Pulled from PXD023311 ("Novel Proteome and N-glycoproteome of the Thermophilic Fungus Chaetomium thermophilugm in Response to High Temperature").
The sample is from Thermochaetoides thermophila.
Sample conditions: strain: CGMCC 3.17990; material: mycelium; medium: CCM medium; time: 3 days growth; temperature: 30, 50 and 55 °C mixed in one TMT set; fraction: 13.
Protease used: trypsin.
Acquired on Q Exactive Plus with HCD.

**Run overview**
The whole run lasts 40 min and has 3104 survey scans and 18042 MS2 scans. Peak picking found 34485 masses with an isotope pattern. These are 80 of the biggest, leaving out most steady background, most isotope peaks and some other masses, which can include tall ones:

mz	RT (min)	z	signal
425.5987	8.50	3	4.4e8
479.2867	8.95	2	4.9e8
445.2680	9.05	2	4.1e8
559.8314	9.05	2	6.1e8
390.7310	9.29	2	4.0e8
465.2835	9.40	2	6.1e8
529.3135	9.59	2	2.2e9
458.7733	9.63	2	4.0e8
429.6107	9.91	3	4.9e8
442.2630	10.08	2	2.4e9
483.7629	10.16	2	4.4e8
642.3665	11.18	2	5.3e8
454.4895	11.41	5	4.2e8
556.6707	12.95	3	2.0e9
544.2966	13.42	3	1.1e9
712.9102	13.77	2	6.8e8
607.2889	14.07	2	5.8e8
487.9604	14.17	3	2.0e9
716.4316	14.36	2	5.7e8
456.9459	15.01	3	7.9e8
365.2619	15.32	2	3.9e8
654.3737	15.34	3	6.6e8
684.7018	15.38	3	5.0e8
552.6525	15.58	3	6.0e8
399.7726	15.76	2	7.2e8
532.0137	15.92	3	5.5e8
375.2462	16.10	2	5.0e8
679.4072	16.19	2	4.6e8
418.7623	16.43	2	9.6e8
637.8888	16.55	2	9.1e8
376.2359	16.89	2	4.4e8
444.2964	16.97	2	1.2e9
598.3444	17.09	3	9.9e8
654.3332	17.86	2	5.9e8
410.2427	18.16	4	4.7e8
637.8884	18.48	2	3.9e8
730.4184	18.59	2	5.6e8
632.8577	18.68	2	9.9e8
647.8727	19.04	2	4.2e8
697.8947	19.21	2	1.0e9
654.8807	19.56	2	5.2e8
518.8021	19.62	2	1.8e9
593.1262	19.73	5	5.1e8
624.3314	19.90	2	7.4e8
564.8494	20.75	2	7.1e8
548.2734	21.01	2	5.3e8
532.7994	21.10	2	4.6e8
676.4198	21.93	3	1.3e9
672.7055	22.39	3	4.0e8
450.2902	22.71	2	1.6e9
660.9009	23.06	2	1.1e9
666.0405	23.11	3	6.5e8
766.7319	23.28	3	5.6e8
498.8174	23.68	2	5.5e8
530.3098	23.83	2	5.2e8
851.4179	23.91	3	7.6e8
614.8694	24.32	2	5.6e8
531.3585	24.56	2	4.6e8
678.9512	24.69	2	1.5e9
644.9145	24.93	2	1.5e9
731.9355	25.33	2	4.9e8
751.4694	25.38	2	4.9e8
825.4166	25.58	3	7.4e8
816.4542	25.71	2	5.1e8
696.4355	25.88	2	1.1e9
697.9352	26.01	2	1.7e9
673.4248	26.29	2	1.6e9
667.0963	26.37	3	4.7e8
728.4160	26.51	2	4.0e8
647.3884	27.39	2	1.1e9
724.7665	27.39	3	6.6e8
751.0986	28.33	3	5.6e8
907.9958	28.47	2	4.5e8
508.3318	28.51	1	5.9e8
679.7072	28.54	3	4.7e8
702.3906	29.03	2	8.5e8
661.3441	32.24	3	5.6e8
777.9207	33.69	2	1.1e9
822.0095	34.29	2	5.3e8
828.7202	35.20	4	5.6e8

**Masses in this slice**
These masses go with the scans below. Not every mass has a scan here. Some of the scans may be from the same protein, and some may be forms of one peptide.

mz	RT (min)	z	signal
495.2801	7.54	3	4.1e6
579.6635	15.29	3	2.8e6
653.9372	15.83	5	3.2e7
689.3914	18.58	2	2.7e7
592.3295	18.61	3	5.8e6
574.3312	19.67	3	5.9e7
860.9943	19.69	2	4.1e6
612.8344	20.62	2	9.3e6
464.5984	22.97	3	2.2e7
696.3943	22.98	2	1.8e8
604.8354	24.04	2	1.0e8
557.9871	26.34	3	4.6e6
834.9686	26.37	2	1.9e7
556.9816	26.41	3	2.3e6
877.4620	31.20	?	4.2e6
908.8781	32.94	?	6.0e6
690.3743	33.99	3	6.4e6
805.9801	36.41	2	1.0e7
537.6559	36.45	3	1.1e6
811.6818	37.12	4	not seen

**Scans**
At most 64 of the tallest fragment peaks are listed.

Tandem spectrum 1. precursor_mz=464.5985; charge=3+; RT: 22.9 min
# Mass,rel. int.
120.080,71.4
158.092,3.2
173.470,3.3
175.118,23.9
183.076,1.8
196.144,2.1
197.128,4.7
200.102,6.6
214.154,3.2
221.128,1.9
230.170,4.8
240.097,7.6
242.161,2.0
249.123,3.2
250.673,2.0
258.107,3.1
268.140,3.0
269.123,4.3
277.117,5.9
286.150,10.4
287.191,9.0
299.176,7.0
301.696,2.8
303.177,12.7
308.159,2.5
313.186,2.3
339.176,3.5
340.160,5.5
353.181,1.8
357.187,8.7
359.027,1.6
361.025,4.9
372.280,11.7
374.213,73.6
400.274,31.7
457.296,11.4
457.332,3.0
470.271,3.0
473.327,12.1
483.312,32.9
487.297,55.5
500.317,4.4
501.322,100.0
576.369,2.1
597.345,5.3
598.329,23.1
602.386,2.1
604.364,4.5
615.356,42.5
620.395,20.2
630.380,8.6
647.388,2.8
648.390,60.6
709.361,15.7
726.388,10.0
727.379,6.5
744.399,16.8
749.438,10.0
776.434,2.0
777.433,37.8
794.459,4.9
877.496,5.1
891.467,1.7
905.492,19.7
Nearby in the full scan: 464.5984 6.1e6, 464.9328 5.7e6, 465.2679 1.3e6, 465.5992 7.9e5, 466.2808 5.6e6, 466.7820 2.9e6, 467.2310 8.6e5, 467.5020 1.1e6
Best candidate: [+229.1629]-GLTFEQIAQR [99%]
Source protein: Cyanate hydratase (cyn1, G0SGF2, Chaetomium thermophilum)
Fragment matches: y1+ = 175.12, y2+ = 303.18, y3+ = 374.21, y4+ = 487.30, y5+ = 615.36, y6+ = 744.40, y7+ = 891.47, b1+ = 287.19, b2+ = 400.27, b3+ = 501.32, b4+ = 648.39, b5+ = 777.43, b6+ = 905.49, y1-NH3+ = 158.09, y2-NH3+ = 286.15, y3-NH3+ = 357.19, y4-NH3+ = 470.27, y5-NH3+ = 598.33, y6-H2O+ = 726.39, b3-H2O+ = 483.31, b4-H2O+ = 630.38, a2+ = 372.28, a3+ = 473.33, a4+ = 620.40, a5+ = 749.44, a6+ = 877.50, AQ internal = 200.10, TF-CO internal = 221.13, EQ-H2O internal = 240.10, TF internal = 249.12, EQ internal = 258.11, FE internal = 277.12, QIA internal = 313.19, immonium F = 120.08, cleaved tag = 230.17

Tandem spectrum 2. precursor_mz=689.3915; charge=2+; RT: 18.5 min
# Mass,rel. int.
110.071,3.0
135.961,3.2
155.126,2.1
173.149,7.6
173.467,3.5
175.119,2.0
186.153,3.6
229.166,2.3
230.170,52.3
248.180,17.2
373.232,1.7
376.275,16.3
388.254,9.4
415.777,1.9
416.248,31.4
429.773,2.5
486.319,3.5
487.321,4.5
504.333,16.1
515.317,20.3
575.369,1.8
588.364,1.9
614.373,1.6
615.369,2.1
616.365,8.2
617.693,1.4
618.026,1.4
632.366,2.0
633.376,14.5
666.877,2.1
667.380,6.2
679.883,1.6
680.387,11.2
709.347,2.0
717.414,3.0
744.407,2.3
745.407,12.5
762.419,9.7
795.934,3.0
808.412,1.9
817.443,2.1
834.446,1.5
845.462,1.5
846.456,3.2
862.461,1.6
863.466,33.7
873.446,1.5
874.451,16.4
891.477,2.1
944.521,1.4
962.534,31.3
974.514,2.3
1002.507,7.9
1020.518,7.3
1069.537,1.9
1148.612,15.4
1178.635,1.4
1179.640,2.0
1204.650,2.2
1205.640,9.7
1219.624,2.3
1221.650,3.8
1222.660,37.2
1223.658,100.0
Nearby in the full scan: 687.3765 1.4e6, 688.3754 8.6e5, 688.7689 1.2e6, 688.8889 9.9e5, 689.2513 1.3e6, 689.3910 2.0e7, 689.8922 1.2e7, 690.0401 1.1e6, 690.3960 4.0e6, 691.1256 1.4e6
Best candidate: [+229.1629]-WVTEEQK[+229.1629] [99%]
Source protein: Peptide hydrolase (CTHT_0046490, G0S9N1, Chaetomium thermophilum)
Fragment matches: y1+ = 376.28, y2+ = 504.33, y3+ = 633.38, y4+ = 762.42, y5+ = 863.47, y6+ = 962.53, b1+ = 416.25, b2+ = 515.32, b3+ = 616.37, b4+ = 745.41, b5+ = 874.45, b6+ = 1002.51, y3-H2O+ = 615.37, y4-H2O+ = 744.41, y5-H2O+ = 845.46, y6-H2O+ = 944.52, a1+ = 388.25, a2+ = 487.32, a3+ = 588.36, a4+ = 717.41, a5+ = 846.46, a6+ = 974.51, p-H2O++ = 680.39, cleaved tag = 230.17

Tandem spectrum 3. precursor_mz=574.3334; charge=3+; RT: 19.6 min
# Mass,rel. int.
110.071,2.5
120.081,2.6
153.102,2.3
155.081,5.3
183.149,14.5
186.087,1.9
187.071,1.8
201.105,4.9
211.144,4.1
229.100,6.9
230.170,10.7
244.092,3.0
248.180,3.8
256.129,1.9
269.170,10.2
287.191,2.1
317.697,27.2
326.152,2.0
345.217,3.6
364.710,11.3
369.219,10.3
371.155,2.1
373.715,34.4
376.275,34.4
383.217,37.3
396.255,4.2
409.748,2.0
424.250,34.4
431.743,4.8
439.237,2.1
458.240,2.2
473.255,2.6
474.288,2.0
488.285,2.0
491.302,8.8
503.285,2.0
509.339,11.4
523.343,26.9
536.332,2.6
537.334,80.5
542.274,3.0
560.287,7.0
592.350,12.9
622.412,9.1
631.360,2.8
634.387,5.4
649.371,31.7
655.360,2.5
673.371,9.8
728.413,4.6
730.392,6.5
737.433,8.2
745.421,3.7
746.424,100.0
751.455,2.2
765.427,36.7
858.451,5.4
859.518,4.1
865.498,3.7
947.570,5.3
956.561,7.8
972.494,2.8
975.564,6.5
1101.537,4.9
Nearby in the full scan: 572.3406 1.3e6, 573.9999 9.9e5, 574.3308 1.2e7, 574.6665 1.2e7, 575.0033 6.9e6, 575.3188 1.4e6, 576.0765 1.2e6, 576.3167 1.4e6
Best candidate: [+229.1629]-GHIPMPLPGTDK[+229.1629] [99%]
Source protein: Carboxypeptidase (CTHT_0061740, G0SFE3, Chaetomium thermophilum)
Fragment matches: y1+ = 376.28, y2+ = 491.30, y3+ = 592.35, y4+ = 649.37, y5+ = 746.42, y5++ = 373.72, y7+ = 956.56, b1+ = 287.19, b2+ = 424.25, b3+ = 537.33, b3++ = 269.17, b4+ = 634.39, b4++ = 317.70, b5+ = 765.43, b5++ = 383.22, b6++ = 431.74, b7+ = 975.56, b7++ = 488.29, y4-H2O+ = 631.36, y5-H2O+ = 728.41, y5-H2O++ = 364.71, a2+ = 396.26, a3+ = 509.34, a5+ = 737.43, a7+ = 947.57, PG internal = 155.08, IP-CO internal = 183.15, PM-CO internal = 201.11, IP internal = 211.14, PM internal = 229.10, PGT internal = 256.13, PMP internal = 326.15, PGTD internal = 371.16, IPMP internal = 439.24, immonium H = 110.07, cleaved tag = 230.17
Probably mixed in: [+229.1629]-NESLGQGGEVFK[+229.1629], 3+, precursor 574.98. Ions: b2+ = 473.26, y2+ = 523.34, b3+ = 560.29, y3+ = 622.41, b4+ = 673.37, b5+ = 730.39, y4+ = 751.46, b6+ = 858.45, y6+ = 865.50, b8+ = 972.49, b9+ = 1101.54

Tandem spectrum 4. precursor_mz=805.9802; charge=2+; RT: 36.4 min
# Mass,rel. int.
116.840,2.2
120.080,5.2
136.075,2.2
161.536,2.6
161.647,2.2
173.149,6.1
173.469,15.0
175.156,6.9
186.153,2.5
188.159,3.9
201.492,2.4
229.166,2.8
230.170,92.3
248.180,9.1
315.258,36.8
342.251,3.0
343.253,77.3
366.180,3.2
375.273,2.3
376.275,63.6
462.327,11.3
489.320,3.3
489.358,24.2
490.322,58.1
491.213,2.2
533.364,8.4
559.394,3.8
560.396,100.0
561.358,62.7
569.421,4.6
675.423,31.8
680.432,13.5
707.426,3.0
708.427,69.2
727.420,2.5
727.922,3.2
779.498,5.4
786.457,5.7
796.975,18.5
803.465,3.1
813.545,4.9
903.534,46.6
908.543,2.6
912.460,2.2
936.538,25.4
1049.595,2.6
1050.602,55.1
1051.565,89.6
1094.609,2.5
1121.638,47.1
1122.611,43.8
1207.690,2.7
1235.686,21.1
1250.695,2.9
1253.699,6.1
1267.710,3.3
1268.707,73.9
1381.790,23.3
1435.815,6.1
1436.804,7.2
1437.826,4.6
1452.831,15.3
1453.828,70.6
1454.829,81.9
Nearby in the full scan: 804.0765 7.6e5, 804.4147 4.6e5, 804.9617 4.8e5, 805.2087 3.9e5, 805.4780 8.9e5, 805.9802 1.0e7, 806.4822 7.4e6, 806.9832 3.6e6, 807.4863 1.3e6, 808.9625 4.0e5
Best candidate: [+229.1629]-LFAFVQ[+0.9840]DALK[+229.1629] [98%]
Source protein: coproporphyrinogen oxidase (CTHT_0005000, G0RY10, Chaetomium thermophilum)
Fragment matches: y1+ = 376.28, y2+ = 489.36, y3+ = 560.40, y4+ = 675.42, y6+ = 903.53, y7+ = 1050.60, y8+ = 1121.64, y9+ = 1268.71, b1+ = 343.25, b2+ = 490.32, b3+ = 561.36, b4+ = 708.43, b6+ = 936.54, b7+ = 1051.57, b8+ = 1122.61, b9+ = 1235.69, y5-H2O+ = 786.46, y9-H2O+ = 1250.70, a1+ = 315.26, a2+ = 462.33, a3+ = 533.36, a4+ = 680.43, a6+ = 908.54, a8+ = 1094.61, a9+ = 1207.69, p-H2O++ = 796.98, FAF internal = 366.18, FVQ[+0.9840]D internal = 491.21, immonium F = 120.08, cleaved tag = 230.17

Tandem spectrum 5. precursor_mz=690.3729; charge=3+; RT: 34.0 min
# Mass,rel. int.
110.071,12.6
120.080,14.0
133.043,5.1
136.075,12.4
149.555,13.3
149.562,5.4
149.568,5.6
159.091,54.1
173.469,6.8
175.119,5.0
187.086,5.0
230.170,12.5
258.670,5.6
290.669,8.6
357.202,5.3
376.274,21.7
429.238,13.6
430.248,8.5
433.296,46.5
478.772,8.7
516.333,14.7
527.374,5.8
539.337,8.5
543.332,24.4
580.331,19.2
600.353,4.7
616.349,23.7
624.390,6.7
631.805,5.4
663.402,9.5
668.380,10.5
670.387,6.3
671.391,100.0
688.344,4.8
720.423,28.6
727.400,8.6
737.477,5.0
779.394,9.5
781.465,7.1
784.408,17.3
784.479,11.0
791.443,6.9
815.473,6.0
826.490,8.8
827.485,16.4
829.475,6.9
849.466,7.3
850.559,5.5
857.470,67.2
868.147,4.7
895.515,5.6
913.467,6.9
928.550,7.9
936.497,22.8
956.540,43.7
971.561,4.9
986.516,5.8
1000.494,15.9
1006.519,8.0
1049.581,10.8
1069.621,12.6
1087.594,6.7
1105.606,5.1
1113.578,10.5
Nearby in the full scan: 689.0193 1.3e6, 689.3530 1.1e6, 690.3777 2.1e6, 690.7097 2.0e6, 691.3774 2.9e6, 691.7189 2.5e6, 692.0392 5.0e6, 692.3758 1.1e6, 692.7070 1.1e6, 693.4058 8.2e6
Best candidate: [+229.1629]-EAIQWVISEGFM[+15.9949]GK[+229.1629] [99%]
Source protein: Hydrolase-like protein (CTHT_0039780, G0S4D4, Chaetomium thermophilum)
Fragment matches: y1+ = 376.27, y2+ = 433.30, y3+ = 580.33, y3++ = 290.67, y4+ = 727.40, y6+ = 913.47, y7+ = 1000.49, y8+ = 1113.58, b2+ = 430.25, b3+ = 543.33, b4+ = 671.39, b5+ = 857.47, b6+ = 956.54, b7+ = 1069.62, y3-CH4SO+ = 516.33, y3-CH4SO++ = 258.67, y4-CH4SO+ = 663.40, y5-CH4SO+ = 720.42, y6-CH4SO+ = 849.47, y7-CH4SO+ = 936.50, y8-CH4SO+ = 1049.58, a5+ = 829.48, immonium F = 120.08, immonium W = 159.09, cleaved tag = 230.17

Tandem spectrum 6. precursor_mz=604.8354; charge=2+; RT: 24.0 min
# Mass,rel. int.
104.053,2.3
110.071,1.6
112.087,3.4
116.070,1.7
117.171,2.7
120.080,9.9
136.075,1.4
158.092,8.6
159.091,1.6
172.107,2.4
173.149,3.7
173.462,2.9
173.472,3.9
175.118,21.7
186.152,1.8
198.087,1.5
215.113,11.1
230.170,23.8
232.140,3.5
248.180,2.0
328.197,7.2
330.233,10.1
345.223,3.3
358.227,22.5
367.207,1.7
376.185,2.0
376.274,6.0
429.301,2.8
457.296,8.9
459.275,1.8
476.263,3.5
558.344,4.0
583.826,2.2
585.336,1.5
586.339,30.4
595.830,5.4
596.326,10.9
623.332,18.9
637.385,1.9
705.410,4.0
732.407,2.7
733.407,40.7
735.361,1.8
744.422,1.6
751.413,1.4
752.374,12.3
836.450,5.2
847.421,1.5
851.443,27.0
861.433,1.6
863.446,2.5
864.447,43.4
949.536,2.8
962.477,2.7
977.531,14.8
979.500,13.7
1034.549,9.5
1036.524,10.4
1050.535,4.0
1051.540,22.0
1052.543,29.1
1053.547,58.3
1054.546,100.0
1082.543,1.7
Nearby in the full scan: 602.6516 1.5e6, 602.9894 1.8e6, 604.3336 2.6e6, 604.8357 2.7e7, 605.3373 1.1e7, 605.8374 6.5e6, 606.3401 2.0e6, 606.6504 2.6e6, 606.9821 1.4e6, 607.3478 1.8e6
Best candidate: [+229.1629]-QVEFMLGR [99%]
Source protein: Carboxypeptidase (CTHT_0061740, G0SFE3, Chaetomium thermophilum)
Fragment matches: y1+ = 175.12, y2+ = 232.14, y3+ = 345.22, y4+ = 476.26, y5+ = 623.33, y6+ = 752.37, y7+ = 851.44, b1+ = 358.23, b2+ = 457.30, b3+ = 586.34, b4+ = 733.41, b5+ = 864.45, b6+ = 977.53, b7+ = 1034.55, y1-NH3+ = 158.09, y2-NH3+ = 215.11, y3-NH3+ = 328.20, b5-NH3+ = 847.42, a1+ = 330.23, a2+ = 429.30, a3+ = 558.34, a4+ = 705.41, a5+ = 836.45, a6+ = 949.54, p-H2O++ = 595.83, p-NH3++ = 596.33, VEF internal = 376.19, immonium M = 104.05, immonium R-NH3 = 112.09, immonium F = 120.08, cleaved tag = 230.17

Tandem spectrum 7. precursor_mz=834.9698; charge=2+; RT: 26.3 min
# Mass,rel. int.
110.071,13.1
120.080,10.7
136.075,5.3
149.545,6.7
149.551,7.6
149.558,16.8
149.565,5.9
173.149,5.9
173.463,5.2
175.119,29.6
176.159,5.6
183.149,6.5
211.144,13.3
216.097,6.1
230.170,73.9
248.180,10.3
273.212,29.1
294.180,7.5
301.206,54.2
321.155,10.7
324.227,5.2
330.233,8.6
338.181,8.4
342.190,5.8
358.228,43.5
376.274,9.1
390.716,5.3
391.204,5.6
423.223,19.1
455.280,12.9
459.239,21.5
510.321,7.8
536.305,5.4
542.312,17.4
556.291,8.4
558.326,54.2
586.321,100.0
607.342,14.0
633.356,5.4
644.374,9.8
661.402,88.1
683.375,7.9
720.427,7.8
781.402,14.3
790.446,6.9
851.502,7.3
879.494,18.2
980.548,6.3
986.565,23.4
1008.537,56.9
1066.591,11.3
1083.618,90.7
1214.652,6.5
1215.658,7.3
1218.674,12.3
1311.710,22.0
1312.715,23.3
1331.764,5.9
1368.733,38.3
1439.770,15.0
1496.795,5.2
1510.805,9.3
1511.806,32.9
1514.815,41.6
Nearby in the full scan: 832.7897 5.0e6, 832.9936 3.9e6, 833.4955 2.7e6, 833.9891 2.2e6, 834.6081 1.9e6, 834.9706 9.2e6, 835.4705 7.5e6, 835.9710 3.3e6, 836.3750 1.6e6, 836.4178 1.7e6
Best candidate: [+229.1629]-AGPMPPVEPLIYR [99%]
Source protein: Cyanate hydratase (cyn1, G0SGF2, Chaetomium thermophilum)
Fragment matches: y1+ = 175.12, y2+ = 338.18, y5+ = 661.40, y6+ = 790.45, y8+ = 986.57, y9+ = 1083.62, y9++ = 542.31, y10+ = 1214.65, y11+ = 1311.71, y12+ = 1368.73, b1+ = 301.21, b2+ = 358.23, b3+ = 455.28, b4+ = 586.32, b5+ = 683.38, b7+ = 879.49, b8+ = 1008.54, b10+ = 1218.67, b11+ = 1331.76, y2-NH3+ = 321.16, y5-NH3+ = 644.37, y9-NH3+ = 1066.59, a1+ = 273.21, a2+ = 330.23, a4+ = 558.33, a7+ = 851.50, a8+ = 980.55, PL-CO internal = 183.15, PL internal = 211.14, PPV internal = 294.18, PLI internal = 324.23, PPVE internal = 423.22, PVEPL internal = 536.31, PPVEPL internal = 633.36, immonium Y = 136.08, cleaved tag = 230.17, y10+ isotope = 1215.66, y11+ isotope = 1312.72

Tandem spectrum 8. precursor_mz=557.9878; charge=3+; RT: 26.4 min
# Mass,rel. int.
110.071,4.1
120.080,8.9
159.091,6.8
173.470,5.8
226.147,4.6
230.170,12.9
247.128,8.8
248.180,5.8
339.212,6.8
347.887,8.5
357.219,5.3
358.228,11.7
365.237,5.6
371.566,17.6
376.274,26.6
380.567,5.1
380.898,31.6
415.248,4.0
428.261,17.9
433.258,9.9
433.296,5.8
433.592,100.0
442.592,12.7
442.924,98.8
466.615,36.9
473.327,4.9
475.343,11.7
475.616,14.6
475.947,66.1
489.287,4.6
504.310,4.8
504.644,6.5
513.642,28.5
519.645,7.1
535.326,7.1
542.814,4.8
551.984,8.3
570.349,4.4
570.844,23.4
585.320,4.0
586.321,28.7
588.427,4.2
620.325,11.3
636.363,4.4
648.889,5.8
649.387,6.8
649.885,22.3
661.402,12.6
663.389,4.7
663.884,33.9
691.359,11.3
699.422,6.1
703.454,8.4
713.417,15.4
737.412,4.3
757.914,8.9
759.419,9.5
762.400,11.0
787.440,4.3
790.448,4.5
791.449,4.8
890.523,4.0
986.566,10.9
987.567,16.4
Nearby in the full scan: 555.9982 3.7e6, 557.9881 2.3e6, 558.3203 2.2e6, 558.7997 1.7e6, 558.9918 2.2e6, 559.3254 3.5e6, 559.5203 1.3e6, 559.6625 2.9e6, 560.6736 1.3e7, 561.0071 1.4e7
Best candidate: [+229.1629]-AGPMPPVEPLIYR picked at isotope +3 [60%]
Source protein: Cyanate hydratase (cyn1, G0SGF2, Chaetomium thermophilum), if the peptide is right
Fragment matches: y5+ = 661.40, y6+ = 790.45, y8+ = 986.57, b2+ = 358.23, b4+ = 586.32, y3-H2O+ = 433.26, cleaved tag = 230.17, y6+ isotope = 791.45, y8+ isotope = 987.57

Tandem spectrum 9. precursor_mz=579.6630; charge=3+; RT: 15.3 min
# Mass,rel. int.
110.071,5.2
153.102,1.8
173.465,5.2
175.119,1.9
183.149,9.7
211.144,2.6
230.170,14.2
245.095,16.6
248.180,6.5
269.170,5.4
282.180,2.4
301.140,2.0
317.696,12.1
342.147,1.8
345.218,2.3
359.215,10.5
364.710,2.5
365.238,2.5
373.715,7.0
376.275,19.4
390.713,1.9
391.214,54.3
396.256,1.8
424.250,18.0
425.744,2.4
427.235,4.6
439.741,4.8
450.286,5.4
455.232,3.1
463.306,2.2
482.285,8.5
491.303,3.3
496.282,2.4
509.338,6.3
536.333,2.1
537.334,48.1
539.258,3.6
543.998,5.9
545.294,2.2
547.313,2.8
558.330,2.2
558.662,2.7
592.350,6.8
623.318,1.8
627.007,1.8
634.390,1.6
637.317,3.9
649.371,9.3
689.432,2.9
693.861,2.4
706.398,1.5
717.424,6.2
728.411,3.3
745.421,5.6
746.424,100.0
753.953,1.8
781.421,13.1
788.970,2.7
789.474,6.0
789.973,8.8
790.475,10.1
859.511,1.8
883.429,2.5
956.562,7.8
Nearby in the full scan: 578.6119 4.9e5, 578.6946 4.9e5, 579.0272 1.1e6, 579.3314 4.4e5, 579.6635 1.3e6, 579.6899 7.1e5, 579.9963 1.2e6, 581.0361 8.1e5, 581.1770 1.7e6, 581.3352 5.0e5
Compared with scan 3, the neutral mass is about 15.99 Da heavier. The peaks in common include that scan's b4++, y1+, y2+, y3+, y4+, y5+, y5++ and y7+. Moved by the same mass, divided by the ion's charge: that scan's b5+ to 781.42, b5++ to 391.21, b6++ to 439.74, b7++ to 496.28.
Best candidate: [+229.1629]-GHIPM[+15.9949]PLPGTDK[+229.1629] [99%]
Source protein: Carboxypeptidase (CTHT_0061740, G0SFE3, Chaetomium thermophilum)
Fragment matches: y1+ = 376.28, y2+ = 491.30, y3+ = 592.35, y4+ = 649.37, y5+ = 746.42, y5++ = 373.72, y6+ = 859.51, y7+ = 956.56, b2+ = 424.25, b3+ = 537.33, b3++ = 269.17, b4+ = 634.39, b4++ = 317.70, b5+ = 781.42, b5++ = 391.21, b6++ = 439.74, b7++ = 496.28, y5-H2O+ = 728.41, y5-H2O++ = 364.71, b5-CH4SO+ = 717.42, a2+ = 396.26, a3+ = 509.34, p-CH4SO+++ = 558.33, IP-CO internal = 183.15, IP internal = 211.14, PM[+15.9949] internal = 245.10, PM[+15.9949]P internal = 342.15, IPM[+15.9949]P internal = 455.23, immonium H = 110.07, cleaved tag = 230.17, p-CH4SO+++ isotope = 558.66

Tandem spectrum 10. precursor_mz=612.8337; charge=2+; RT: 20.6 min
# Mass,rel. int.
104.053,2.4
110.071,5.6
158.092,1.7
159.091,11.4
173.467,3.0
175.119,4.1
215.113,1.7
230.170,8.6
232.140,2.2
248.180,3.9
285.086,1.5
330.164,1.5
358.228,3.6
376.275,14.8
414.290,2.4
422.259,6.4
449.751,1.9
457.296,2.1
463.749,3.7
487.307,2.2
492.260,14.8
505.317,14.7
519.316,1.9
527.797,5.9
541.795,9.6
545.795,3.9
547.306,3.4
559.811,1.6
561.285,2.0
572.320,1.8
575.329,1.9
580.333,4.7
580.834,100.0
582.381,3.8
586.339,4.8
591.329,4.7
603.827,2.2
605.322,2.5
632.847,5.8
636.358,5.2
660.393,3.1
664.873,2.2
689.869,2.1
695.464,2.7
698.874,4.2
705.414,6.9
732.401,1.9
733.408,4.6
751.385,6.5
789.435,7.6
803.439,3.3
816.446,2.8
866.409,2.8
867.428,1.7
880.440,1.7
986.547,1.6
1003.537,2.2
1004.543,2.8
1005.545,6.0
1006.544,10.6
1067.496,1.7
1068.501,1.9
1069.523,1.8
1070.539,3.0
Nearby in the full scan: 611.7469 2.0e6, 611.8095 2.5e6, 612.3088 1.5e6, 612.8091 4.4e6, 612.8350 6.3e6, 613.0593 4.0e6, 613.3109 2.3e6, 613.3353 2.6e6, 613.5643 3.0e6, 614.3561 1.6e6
Relative to scan 6, the neutral mass is about 16.00 Da heavier. The peaks in common include that scan's b1+, b2+, b3+, b4+, y1+ and y2+. Shifted by that mass: that scan's b5+ to 880.44, y4+ to 492.26.
Best candidate: [+229.1629]-QVEFM[+15.9949]LGR [90%]
Source protein: Carboxypeptidase (CTHT_0061740, G0SFE3, Chaetomium thermophilum)
Fragment matches: y1+ = 175.12, y2+ = 232.14, y4+ = 492.26, b1+ = 358.23, b2+ = 457.30, b3+ = 586.34, b4+ = 733.41, b5+ = 880.44, y1-NH3+ = 158.09, y2-NH3+ = 215.11, y5-CH4SO+ = 575.33, y7-CH4SO+ = 803.44, b5-CH4SO+ = 816.45, b7-CH4SO+ = 986.55, a4+ = 705.41, p-CH4SO++ = 580.83, p-H2O++ = 603.83, immonium M = 104.05, cleaved tag = 230.17

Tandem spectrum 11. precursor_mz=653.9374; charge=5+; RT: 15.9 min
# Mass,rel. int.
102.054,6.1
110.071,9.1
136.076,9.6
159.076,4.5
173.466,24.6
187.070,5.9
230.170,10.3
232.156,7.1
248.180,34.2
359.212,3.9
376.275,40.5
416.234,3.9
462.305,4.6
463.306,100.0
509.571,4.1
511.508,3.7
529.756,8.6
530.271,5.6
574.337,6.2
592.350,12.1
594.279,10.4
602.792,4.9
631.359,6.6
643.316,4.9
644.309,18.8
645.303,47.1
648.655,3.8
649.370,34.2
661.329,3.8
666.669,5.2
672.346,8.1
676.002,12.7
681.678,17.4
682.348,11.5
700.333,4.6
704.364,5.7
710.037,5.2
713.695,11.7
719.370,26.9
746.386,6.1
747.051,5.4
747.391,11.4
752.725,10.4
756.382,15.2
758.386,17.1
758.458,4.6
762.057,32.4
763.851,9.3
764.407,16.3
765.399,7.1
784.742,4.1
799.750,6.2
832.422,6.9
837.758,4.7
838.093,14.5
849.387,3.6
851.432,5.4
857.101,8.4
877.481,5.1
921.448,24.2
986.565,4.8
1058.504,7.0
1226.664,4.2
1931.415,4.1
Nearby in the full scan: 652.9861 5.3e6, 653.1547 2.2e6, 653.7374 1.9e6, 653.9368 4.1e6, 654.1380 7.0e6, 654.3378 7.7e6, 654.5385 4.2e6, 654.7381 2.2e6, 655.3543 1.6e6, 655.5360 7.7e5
Best candidate: none found

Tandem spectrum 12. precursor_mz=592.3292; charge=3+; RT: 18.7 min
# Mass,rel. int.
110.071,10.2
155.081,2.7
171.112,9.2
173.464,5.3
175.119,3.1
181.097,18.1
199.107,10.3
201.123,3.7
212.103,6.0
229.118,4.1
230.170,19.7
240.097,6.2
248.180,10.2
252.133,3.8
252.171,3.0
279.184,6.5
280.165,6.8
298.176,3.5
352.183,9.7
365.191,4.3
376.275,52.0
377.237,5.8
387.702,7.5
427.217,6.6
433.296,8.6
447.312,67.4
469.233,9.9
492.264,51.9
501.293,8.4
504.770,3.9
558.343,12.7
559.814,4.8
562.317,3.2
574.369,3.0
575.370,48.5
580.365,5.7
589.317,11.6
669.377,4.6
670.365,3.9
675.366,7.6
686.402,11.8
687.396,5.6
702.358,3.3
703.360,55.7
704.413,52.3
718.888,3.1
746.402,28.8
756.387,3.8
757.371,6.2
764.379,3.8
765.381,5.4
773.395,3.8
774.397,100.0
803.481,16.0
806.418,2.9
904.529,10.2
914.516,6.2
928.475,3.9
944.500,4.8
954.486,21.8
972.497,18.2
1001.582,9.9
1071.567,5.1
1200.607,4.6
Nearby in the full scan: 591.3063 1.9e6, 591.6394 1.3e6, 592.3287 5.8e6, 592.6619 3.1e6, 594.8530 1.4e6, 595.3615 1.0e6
Best candidate: [+229.1629]-FDPNAPTVEQAK[+229.1629] [99%]
Source protein: CAP-Gly domain-containing protein (CTHT_0008380, G0S014, Chaetomium thermophilum)
Fragment matches: y1+ = 376.28, y2+ = 447.31, y3+ = 575.37, y4+ = 704.41, y5+ = 803.48, y6+ = 904.53, y7+ = 1001.58, y7++ = 501.29, b1+ = 377.24, b2+ = 492.26, b3+ = 589.32, b4+ = 703.36, b5+ = 774.40, b7+ = 972.50, b8+ = 1071.57, b9+ = 1200.61, y3-NH3+ = 558.34, y4-H2O+ = 686.40, b5-H2O+ = 756.39, b5-NH3+ = 757.37, b7-H2O+ = 954.49, a4+ = 675.37, a5+ = 746.40, a7+ = 944.50, PT-CO internal = 171.11, PT-H2O internal = 181.10, PT internal = 199.11, TV internal = 201.12, PN internal = 212.10, VE internal = 229.12, PTV-H2O internal = 280.17, PTV internal = 298.18, PTVE internal = 427.22, cleaved tag = 230.17

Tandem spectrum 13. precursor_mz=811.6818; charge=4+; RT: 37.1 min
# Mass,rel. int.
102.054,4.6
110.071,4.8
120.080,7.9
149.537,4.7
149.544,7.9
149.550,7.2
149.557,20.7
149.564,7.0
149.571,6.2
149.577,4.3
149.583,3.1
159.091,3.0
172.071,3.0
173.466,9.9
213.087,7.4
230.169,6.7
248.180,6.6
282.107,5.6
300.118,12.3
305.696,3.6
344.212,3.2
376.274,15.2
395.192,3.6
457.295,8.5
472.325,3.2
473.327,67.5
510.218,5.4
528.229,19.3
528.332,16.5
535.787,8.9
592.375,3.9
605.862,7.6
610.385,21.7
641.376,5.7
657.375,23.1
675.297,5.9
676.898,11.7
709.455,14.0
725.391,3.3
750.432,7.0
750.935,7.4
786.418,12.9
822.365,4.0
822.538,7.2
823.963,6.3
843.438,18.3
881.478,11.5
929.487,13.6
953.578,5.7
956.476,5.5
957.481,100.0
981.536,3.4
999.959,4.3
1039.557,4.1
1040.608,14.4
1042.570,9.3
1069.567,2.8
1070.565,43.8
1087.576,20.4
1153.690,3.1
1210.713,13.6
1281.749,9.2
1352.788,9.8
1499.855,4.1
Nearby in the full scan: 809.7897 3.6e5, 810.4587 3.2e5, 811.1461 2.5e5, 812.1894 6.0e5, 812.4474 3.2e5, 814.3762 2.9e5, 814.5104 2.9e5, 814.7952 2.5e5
Best candidate: [+229.1629]-NIAEEGNIPDSLDFFAAGLSMIVHPK[+229.1629] [99%]
Source protein: coproporphyrinogen oxidase (CTHT_0005000, G0RY10, Chaetomium thermophilum)
Fragment matches: y1+ = 376.27, y2+ = 473.33, y3+ = 610.39, y3++ = 305.70, y4+ = 709.46, y5+ = 822.54, y6+ = 953.58, y7+ = 1040.61, y8+ = 1153.69, y9+ = 1210.71, y9++ = 605.86, y10+ = 1281.75, y10++ = 641.38, y11+ = 1352.79, y11++ = 676.90, y12+ = 1499.86, y12++ = 750.43, y13++ = 823.96, y14++ = 881.48, y16++ = 981.54, y18++ = 1087.58, y18+++ = 725.39, b1+ = 344.21, b2+ = 457.30, b3+ = 528.33, b4+ = 657.38, b5+ = 786.42, b6+ = 843.44, b7+ = 957.48, b8+ = 1070.57, y3-H2O+ = 592.38, a7+ = 929.49, a8+ = 1042.57, GN internal = 172.07, PD internal = 213.09, PDS-H2O internal = 282.11, PDS internal = 300.12, PDSLD internal = 528.23, PDSLDF internal = 675.30, immonium E = 102.05, immonium H = 110.07, immonium F = 120.08, cleaved tag = 230.17, y12++ isotope = 750.94

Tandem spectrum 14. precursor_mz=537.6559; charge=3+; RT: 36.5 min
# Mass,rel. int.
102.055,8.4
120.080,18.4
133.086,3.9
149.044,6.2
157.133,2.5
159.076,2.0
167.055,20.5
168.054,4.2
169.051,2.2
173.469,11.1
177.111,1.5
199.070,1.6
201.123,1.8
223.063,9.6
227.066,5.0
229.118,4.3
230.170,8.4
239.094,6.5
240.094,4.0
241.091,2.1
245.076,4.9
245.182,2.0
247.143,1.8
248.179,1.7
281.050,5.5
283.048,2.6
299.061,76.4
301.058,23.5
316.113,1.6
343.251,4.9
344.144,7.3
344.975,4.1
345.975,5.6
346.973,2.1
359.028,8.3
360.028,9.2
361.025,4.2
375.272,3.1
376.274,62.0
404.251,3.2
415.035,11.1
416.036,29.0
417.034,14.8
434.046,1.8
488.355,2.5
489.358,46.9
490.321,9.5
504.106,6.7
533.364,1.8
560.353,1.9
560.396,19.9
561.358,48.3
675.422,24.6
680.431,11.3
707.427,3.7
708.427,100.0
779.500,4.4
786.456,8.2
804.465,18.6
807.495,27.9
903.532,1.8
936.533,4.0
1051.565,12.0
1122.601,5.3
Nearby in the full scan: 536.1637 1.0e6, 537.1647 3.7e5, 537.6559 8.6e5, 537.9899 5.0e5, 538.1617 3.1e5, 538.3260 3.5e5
Same neutral mass as scan 4, at another charge and at about the same time. Shared peaks include that scan's b6+, b7+, b8+, y1+, y2+, y3+, y4+ and y6+.
Best candidate: [+229.1629]-LFAFVQ[+0.9840]DALK[+229.1629] [99%]
Source protein: coproporphyrinogen oxidase (CTHT_0005000, G0RY10, Chaetomium thermophilum)
Fragment matches: y1+ = 376.27, y2+ = 489.36, y2++ = 245.18, y3+ = 560.40, y4+ = 675.42, y5+ = 804.47, y6+ = 903.53, b1+ = 343.25, b2+ = 490.32, b3+ = 561.36, b4+ = 708.43, b5+ = 807.50, b6+ = 936.53, b7+ = 1051.57, b8+ = 1122.60, y5-H2O+ = 786.46, a3+ = 533.36, a4+ = 680.43, a5+ = 779.50, VQ[+0.9840]-CO internal = 201.12, VQ[+0.9840] internal = 229.12, Q[+0.9840]D internal = 245.08, FV internal = 247.14, Q[+0.9840]DA internal = 316.11, VQ[+0.9840]D internal = 344.14, immonium F = 120.08, cleaved tag = 230.17

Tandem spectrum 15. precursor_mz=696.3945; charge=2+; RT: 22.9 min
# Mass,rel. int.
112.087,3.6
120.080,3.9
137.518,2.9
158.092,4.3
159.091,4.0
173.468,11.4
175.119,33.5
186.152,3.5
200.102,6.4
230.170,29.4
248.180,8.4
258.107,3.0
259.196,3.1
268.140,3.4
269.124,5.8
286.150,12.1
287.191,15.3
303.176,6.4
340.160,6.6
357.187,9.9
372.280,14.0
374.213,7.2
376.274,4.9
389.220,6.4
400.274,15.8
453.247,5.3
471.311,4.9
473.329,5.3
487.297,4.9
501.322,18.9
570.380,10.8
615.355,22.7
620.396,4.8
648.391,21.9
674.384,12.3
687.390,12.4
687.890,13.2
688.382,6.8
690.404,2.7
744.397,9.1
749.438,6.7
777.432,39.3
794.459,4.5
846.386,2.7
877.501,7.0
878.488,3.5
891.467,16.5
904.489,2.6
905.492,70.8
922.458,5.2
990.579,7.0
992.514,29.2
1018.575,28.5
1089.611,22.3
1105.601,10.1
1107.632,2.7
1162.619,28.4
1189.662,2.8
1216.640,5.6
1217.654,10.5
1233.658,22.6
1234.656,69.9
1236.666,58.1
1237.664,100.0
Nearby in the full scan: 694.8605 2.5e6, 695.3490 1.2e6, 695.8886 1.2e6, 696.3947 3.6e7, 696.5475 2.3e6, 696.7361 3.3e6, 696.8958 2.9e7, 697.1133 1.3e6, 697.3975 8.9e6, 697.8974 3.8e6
The same neutral mass as scan 1, at another charge and at about the same time. Shared peaks include that scan's b6+, y1+, y2+, y3+, y4+, y5+, y6+ and y7+.
Best candidate: [+229.1629]-GLTFEQIAQR [99%]
Source protein: Cyanate hydratase (cyn1, G0SGF2, Chaetomium thermophilum)
Fragment matches: y1+ = 175.12, y2+ = 303.18, y3+ = 374.21, y4+ = 487.30, y5+ = 615.36, y6+ = 744.40, y7+ = 891.47, y8+ = 992.51, y9+ = 1105.60, b1+ = 287.19, b2+ = 400.27, b3+ = 501.32, b4+ = 648.39, b5+ = 777.43, b6+ = 905.49, b7+ = 1018.58, b8+ = 1089.61, y1-NH3+ = 158.09, y2-NH3+ = 286.15, y3-NH3+ = 357.19, a1+ = 259.20, a2+ = 372.28, a3+ = 473.33, a4+ = 620.40, a5+ = 749.44, a6+ = 877.50, a7+ = 990.58, p-H2O++ = 687.39, AQ internal = 200.10, EQ internal = 258.11, immonium R-NH3 = 112.09, immonium F = 120.08, cleaved tag = 230.17, p-H2O++ isotope = 687.89

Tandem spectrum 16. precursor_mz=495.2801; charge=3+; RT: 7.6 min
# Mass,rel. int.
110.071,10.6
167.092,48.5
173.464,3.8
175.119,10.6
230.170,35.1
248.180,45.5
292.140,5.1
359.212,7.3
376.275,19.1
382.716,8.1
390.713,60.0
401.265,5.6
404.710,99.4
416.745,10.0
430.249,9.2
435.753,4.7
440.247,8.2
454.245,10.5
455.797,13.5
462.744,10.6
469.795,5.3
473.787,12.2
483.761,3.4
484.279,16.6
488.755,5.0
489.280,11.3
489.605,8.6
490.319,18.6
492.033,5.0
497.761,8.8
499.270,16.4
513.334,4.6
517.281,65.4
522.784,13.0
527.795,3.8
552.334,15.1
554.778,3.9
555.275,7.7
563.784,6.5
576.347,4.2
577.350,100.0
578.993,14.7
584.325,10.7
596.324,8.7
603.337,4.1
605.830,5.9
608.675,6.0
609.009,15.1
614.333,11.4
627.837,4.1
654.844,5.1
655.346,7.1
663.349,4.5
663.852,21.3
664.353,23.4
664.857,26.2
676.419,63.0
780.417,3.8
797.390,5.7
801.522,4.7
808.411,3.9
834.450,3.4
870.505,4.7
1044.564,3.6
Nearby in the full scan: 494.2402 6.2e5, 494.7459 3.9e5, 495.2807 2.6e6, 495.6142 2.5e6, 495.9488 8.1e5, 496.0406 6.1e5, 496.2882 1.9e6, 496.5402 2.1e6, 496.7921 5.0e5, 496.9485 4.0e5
Best candidate: [+229.1629]-EASPH[+57.0215]VSNK[+229.1629] [90%]
Source protein: Succinate dehydrogenase [ubiquinone] flavoprotein subunit, mitochondrial (CTHT_0057970, G0SCP6, Chaetomium thermophilum)
Fragment matches: y1+ = 376.28, y2+ = 490.32, y3+ = 577.35, y4+ = 676.42, y5+ = 870.51, y5++ = 435.75, y6++ = 484.28, y7++ = 527.80, b1+ = 359.21, b2+ = 430.25, b3+ = 517.28, b4+ = 614.33, b5+ = 808.41, b5++ = 404.71, b6++ = 454.25, b7++ = 497.76, b8++ = 554.78, b3-H2O+ = 499.27, b4-H2O+ = 596.32, b7-H2O++ = 488.76, a5+ = 780.42, p-H2O+++ = 489.28, p-NH3+++ = 489.61, PH[+57.0215] internal = 292.14, immonium H = 110.07, cleaved tag = 230.17

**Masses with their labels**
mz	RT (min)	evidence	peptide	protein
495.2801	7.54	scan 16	[+229.1629]-EASPH[+57.0215]VSNK[+229.1629]	Succinate dehydrogenase [ubiquinone] flavoprotein subunit, mitochondrial (G0SCP6)
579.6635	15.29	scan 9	[+229.1629]-GHIPM[+15.9949]PLPGTDK[+229.1629]	Carboxypeptidase (G0SFE3)
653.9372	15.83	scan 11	unassigned	-
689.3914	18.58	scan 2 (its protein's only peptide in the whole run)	[+229.1629]-WVTEEQK[+229.1629]	Peptide hydrolase (G0S9N1) (rests on one peptide)
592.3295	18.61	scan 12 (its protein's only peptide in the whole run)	[+229.1629]-FDPNAPTVEQAK[+229.1629]	CAP-Gly domain-containing protein (G0S014) (rests on one peptide)
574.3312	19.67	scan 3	[+229.1629]-GHIPMPLPGTDK[+229.1629]	Carboxypeptidase (G0SFE3)
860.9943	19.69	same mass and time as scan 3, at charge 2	[+229.1629]-GHIPMPLPGTDK[+229.1629]	Carboxypeptidase (G0SFE3)
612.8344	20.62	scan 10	[+229.1629]-QVEFM[+15.9949]LGR	Carboxypeptidase (G0SFE3)
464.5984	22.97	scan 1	[+229.1629]-GLTFEQIAQR	cyn1
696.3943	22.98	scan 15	[+229.1629]-GLTFEQIAQR	cyn1
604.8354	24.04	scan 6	[+229.1629]-QVEFMLGR	Carboxypeptidase (G0SFE3)
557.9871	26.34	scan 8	[+229.1629]-AGPMPPVEPLIYR picked at isotope +3 (uncertain)	cyn1, if the peptide is right
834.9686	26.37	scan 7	[+229.1629]-AGPMPPVEPLIYR	cyn1
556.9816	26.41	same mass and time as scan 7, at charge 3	[+229.1629]-AGPMPPVEPLIYR	cyn1
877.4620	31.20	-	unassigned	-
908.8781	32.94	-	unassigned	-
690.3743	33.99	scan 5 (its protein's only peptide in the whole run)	[+229.1629]-EAIQWVISEGFM[+15.9949]GK[+229.1629]	Hydrolase-like protein (G0S4D4) (rests on one peptide)
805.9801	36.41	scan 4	[+229.1629]-LFAFVQ[+0.9840]DALK[+229.1629]	coproporphyrinogen oxidase (G0RY10)
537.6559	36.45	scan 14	[+229.1629]-LFAFVQ[+0.9840]DALK[+229.1629]	coproporphyrinogen oxidase (G0RY10)
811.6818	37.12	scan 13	[+229.1629]-NIAEEGNIPDSLDFFAAGLSMIVHPK[+229.1629]	coproporphyrinogen oxidase (G0RY10)

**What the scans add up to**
- Scans 1, 7 and 15: 2 peptides of Cyanate hydratase (cyn1, G0SGF2, Chaetomium thermophilum). These scans cover residues 35-44 and 94-106 of its 166 residues. Scan 8 may belong here too.
- Scans 3, 6, 9 and 10: 2 peptides of Carboxypeptidase (CTHT_0061740, G0SFE3, Chaetomium thermophilum). These scans cover residues 304-315 and 516-523 of its 578 residues.
- Scans 4, 13 and 14: 2 peptides of coproporphyrinogen oxidase (CTHT_0005000, G0RY10, Chaetomium thermophilum). These scans cover residues 103-128 and 234-243 of its 337 residues.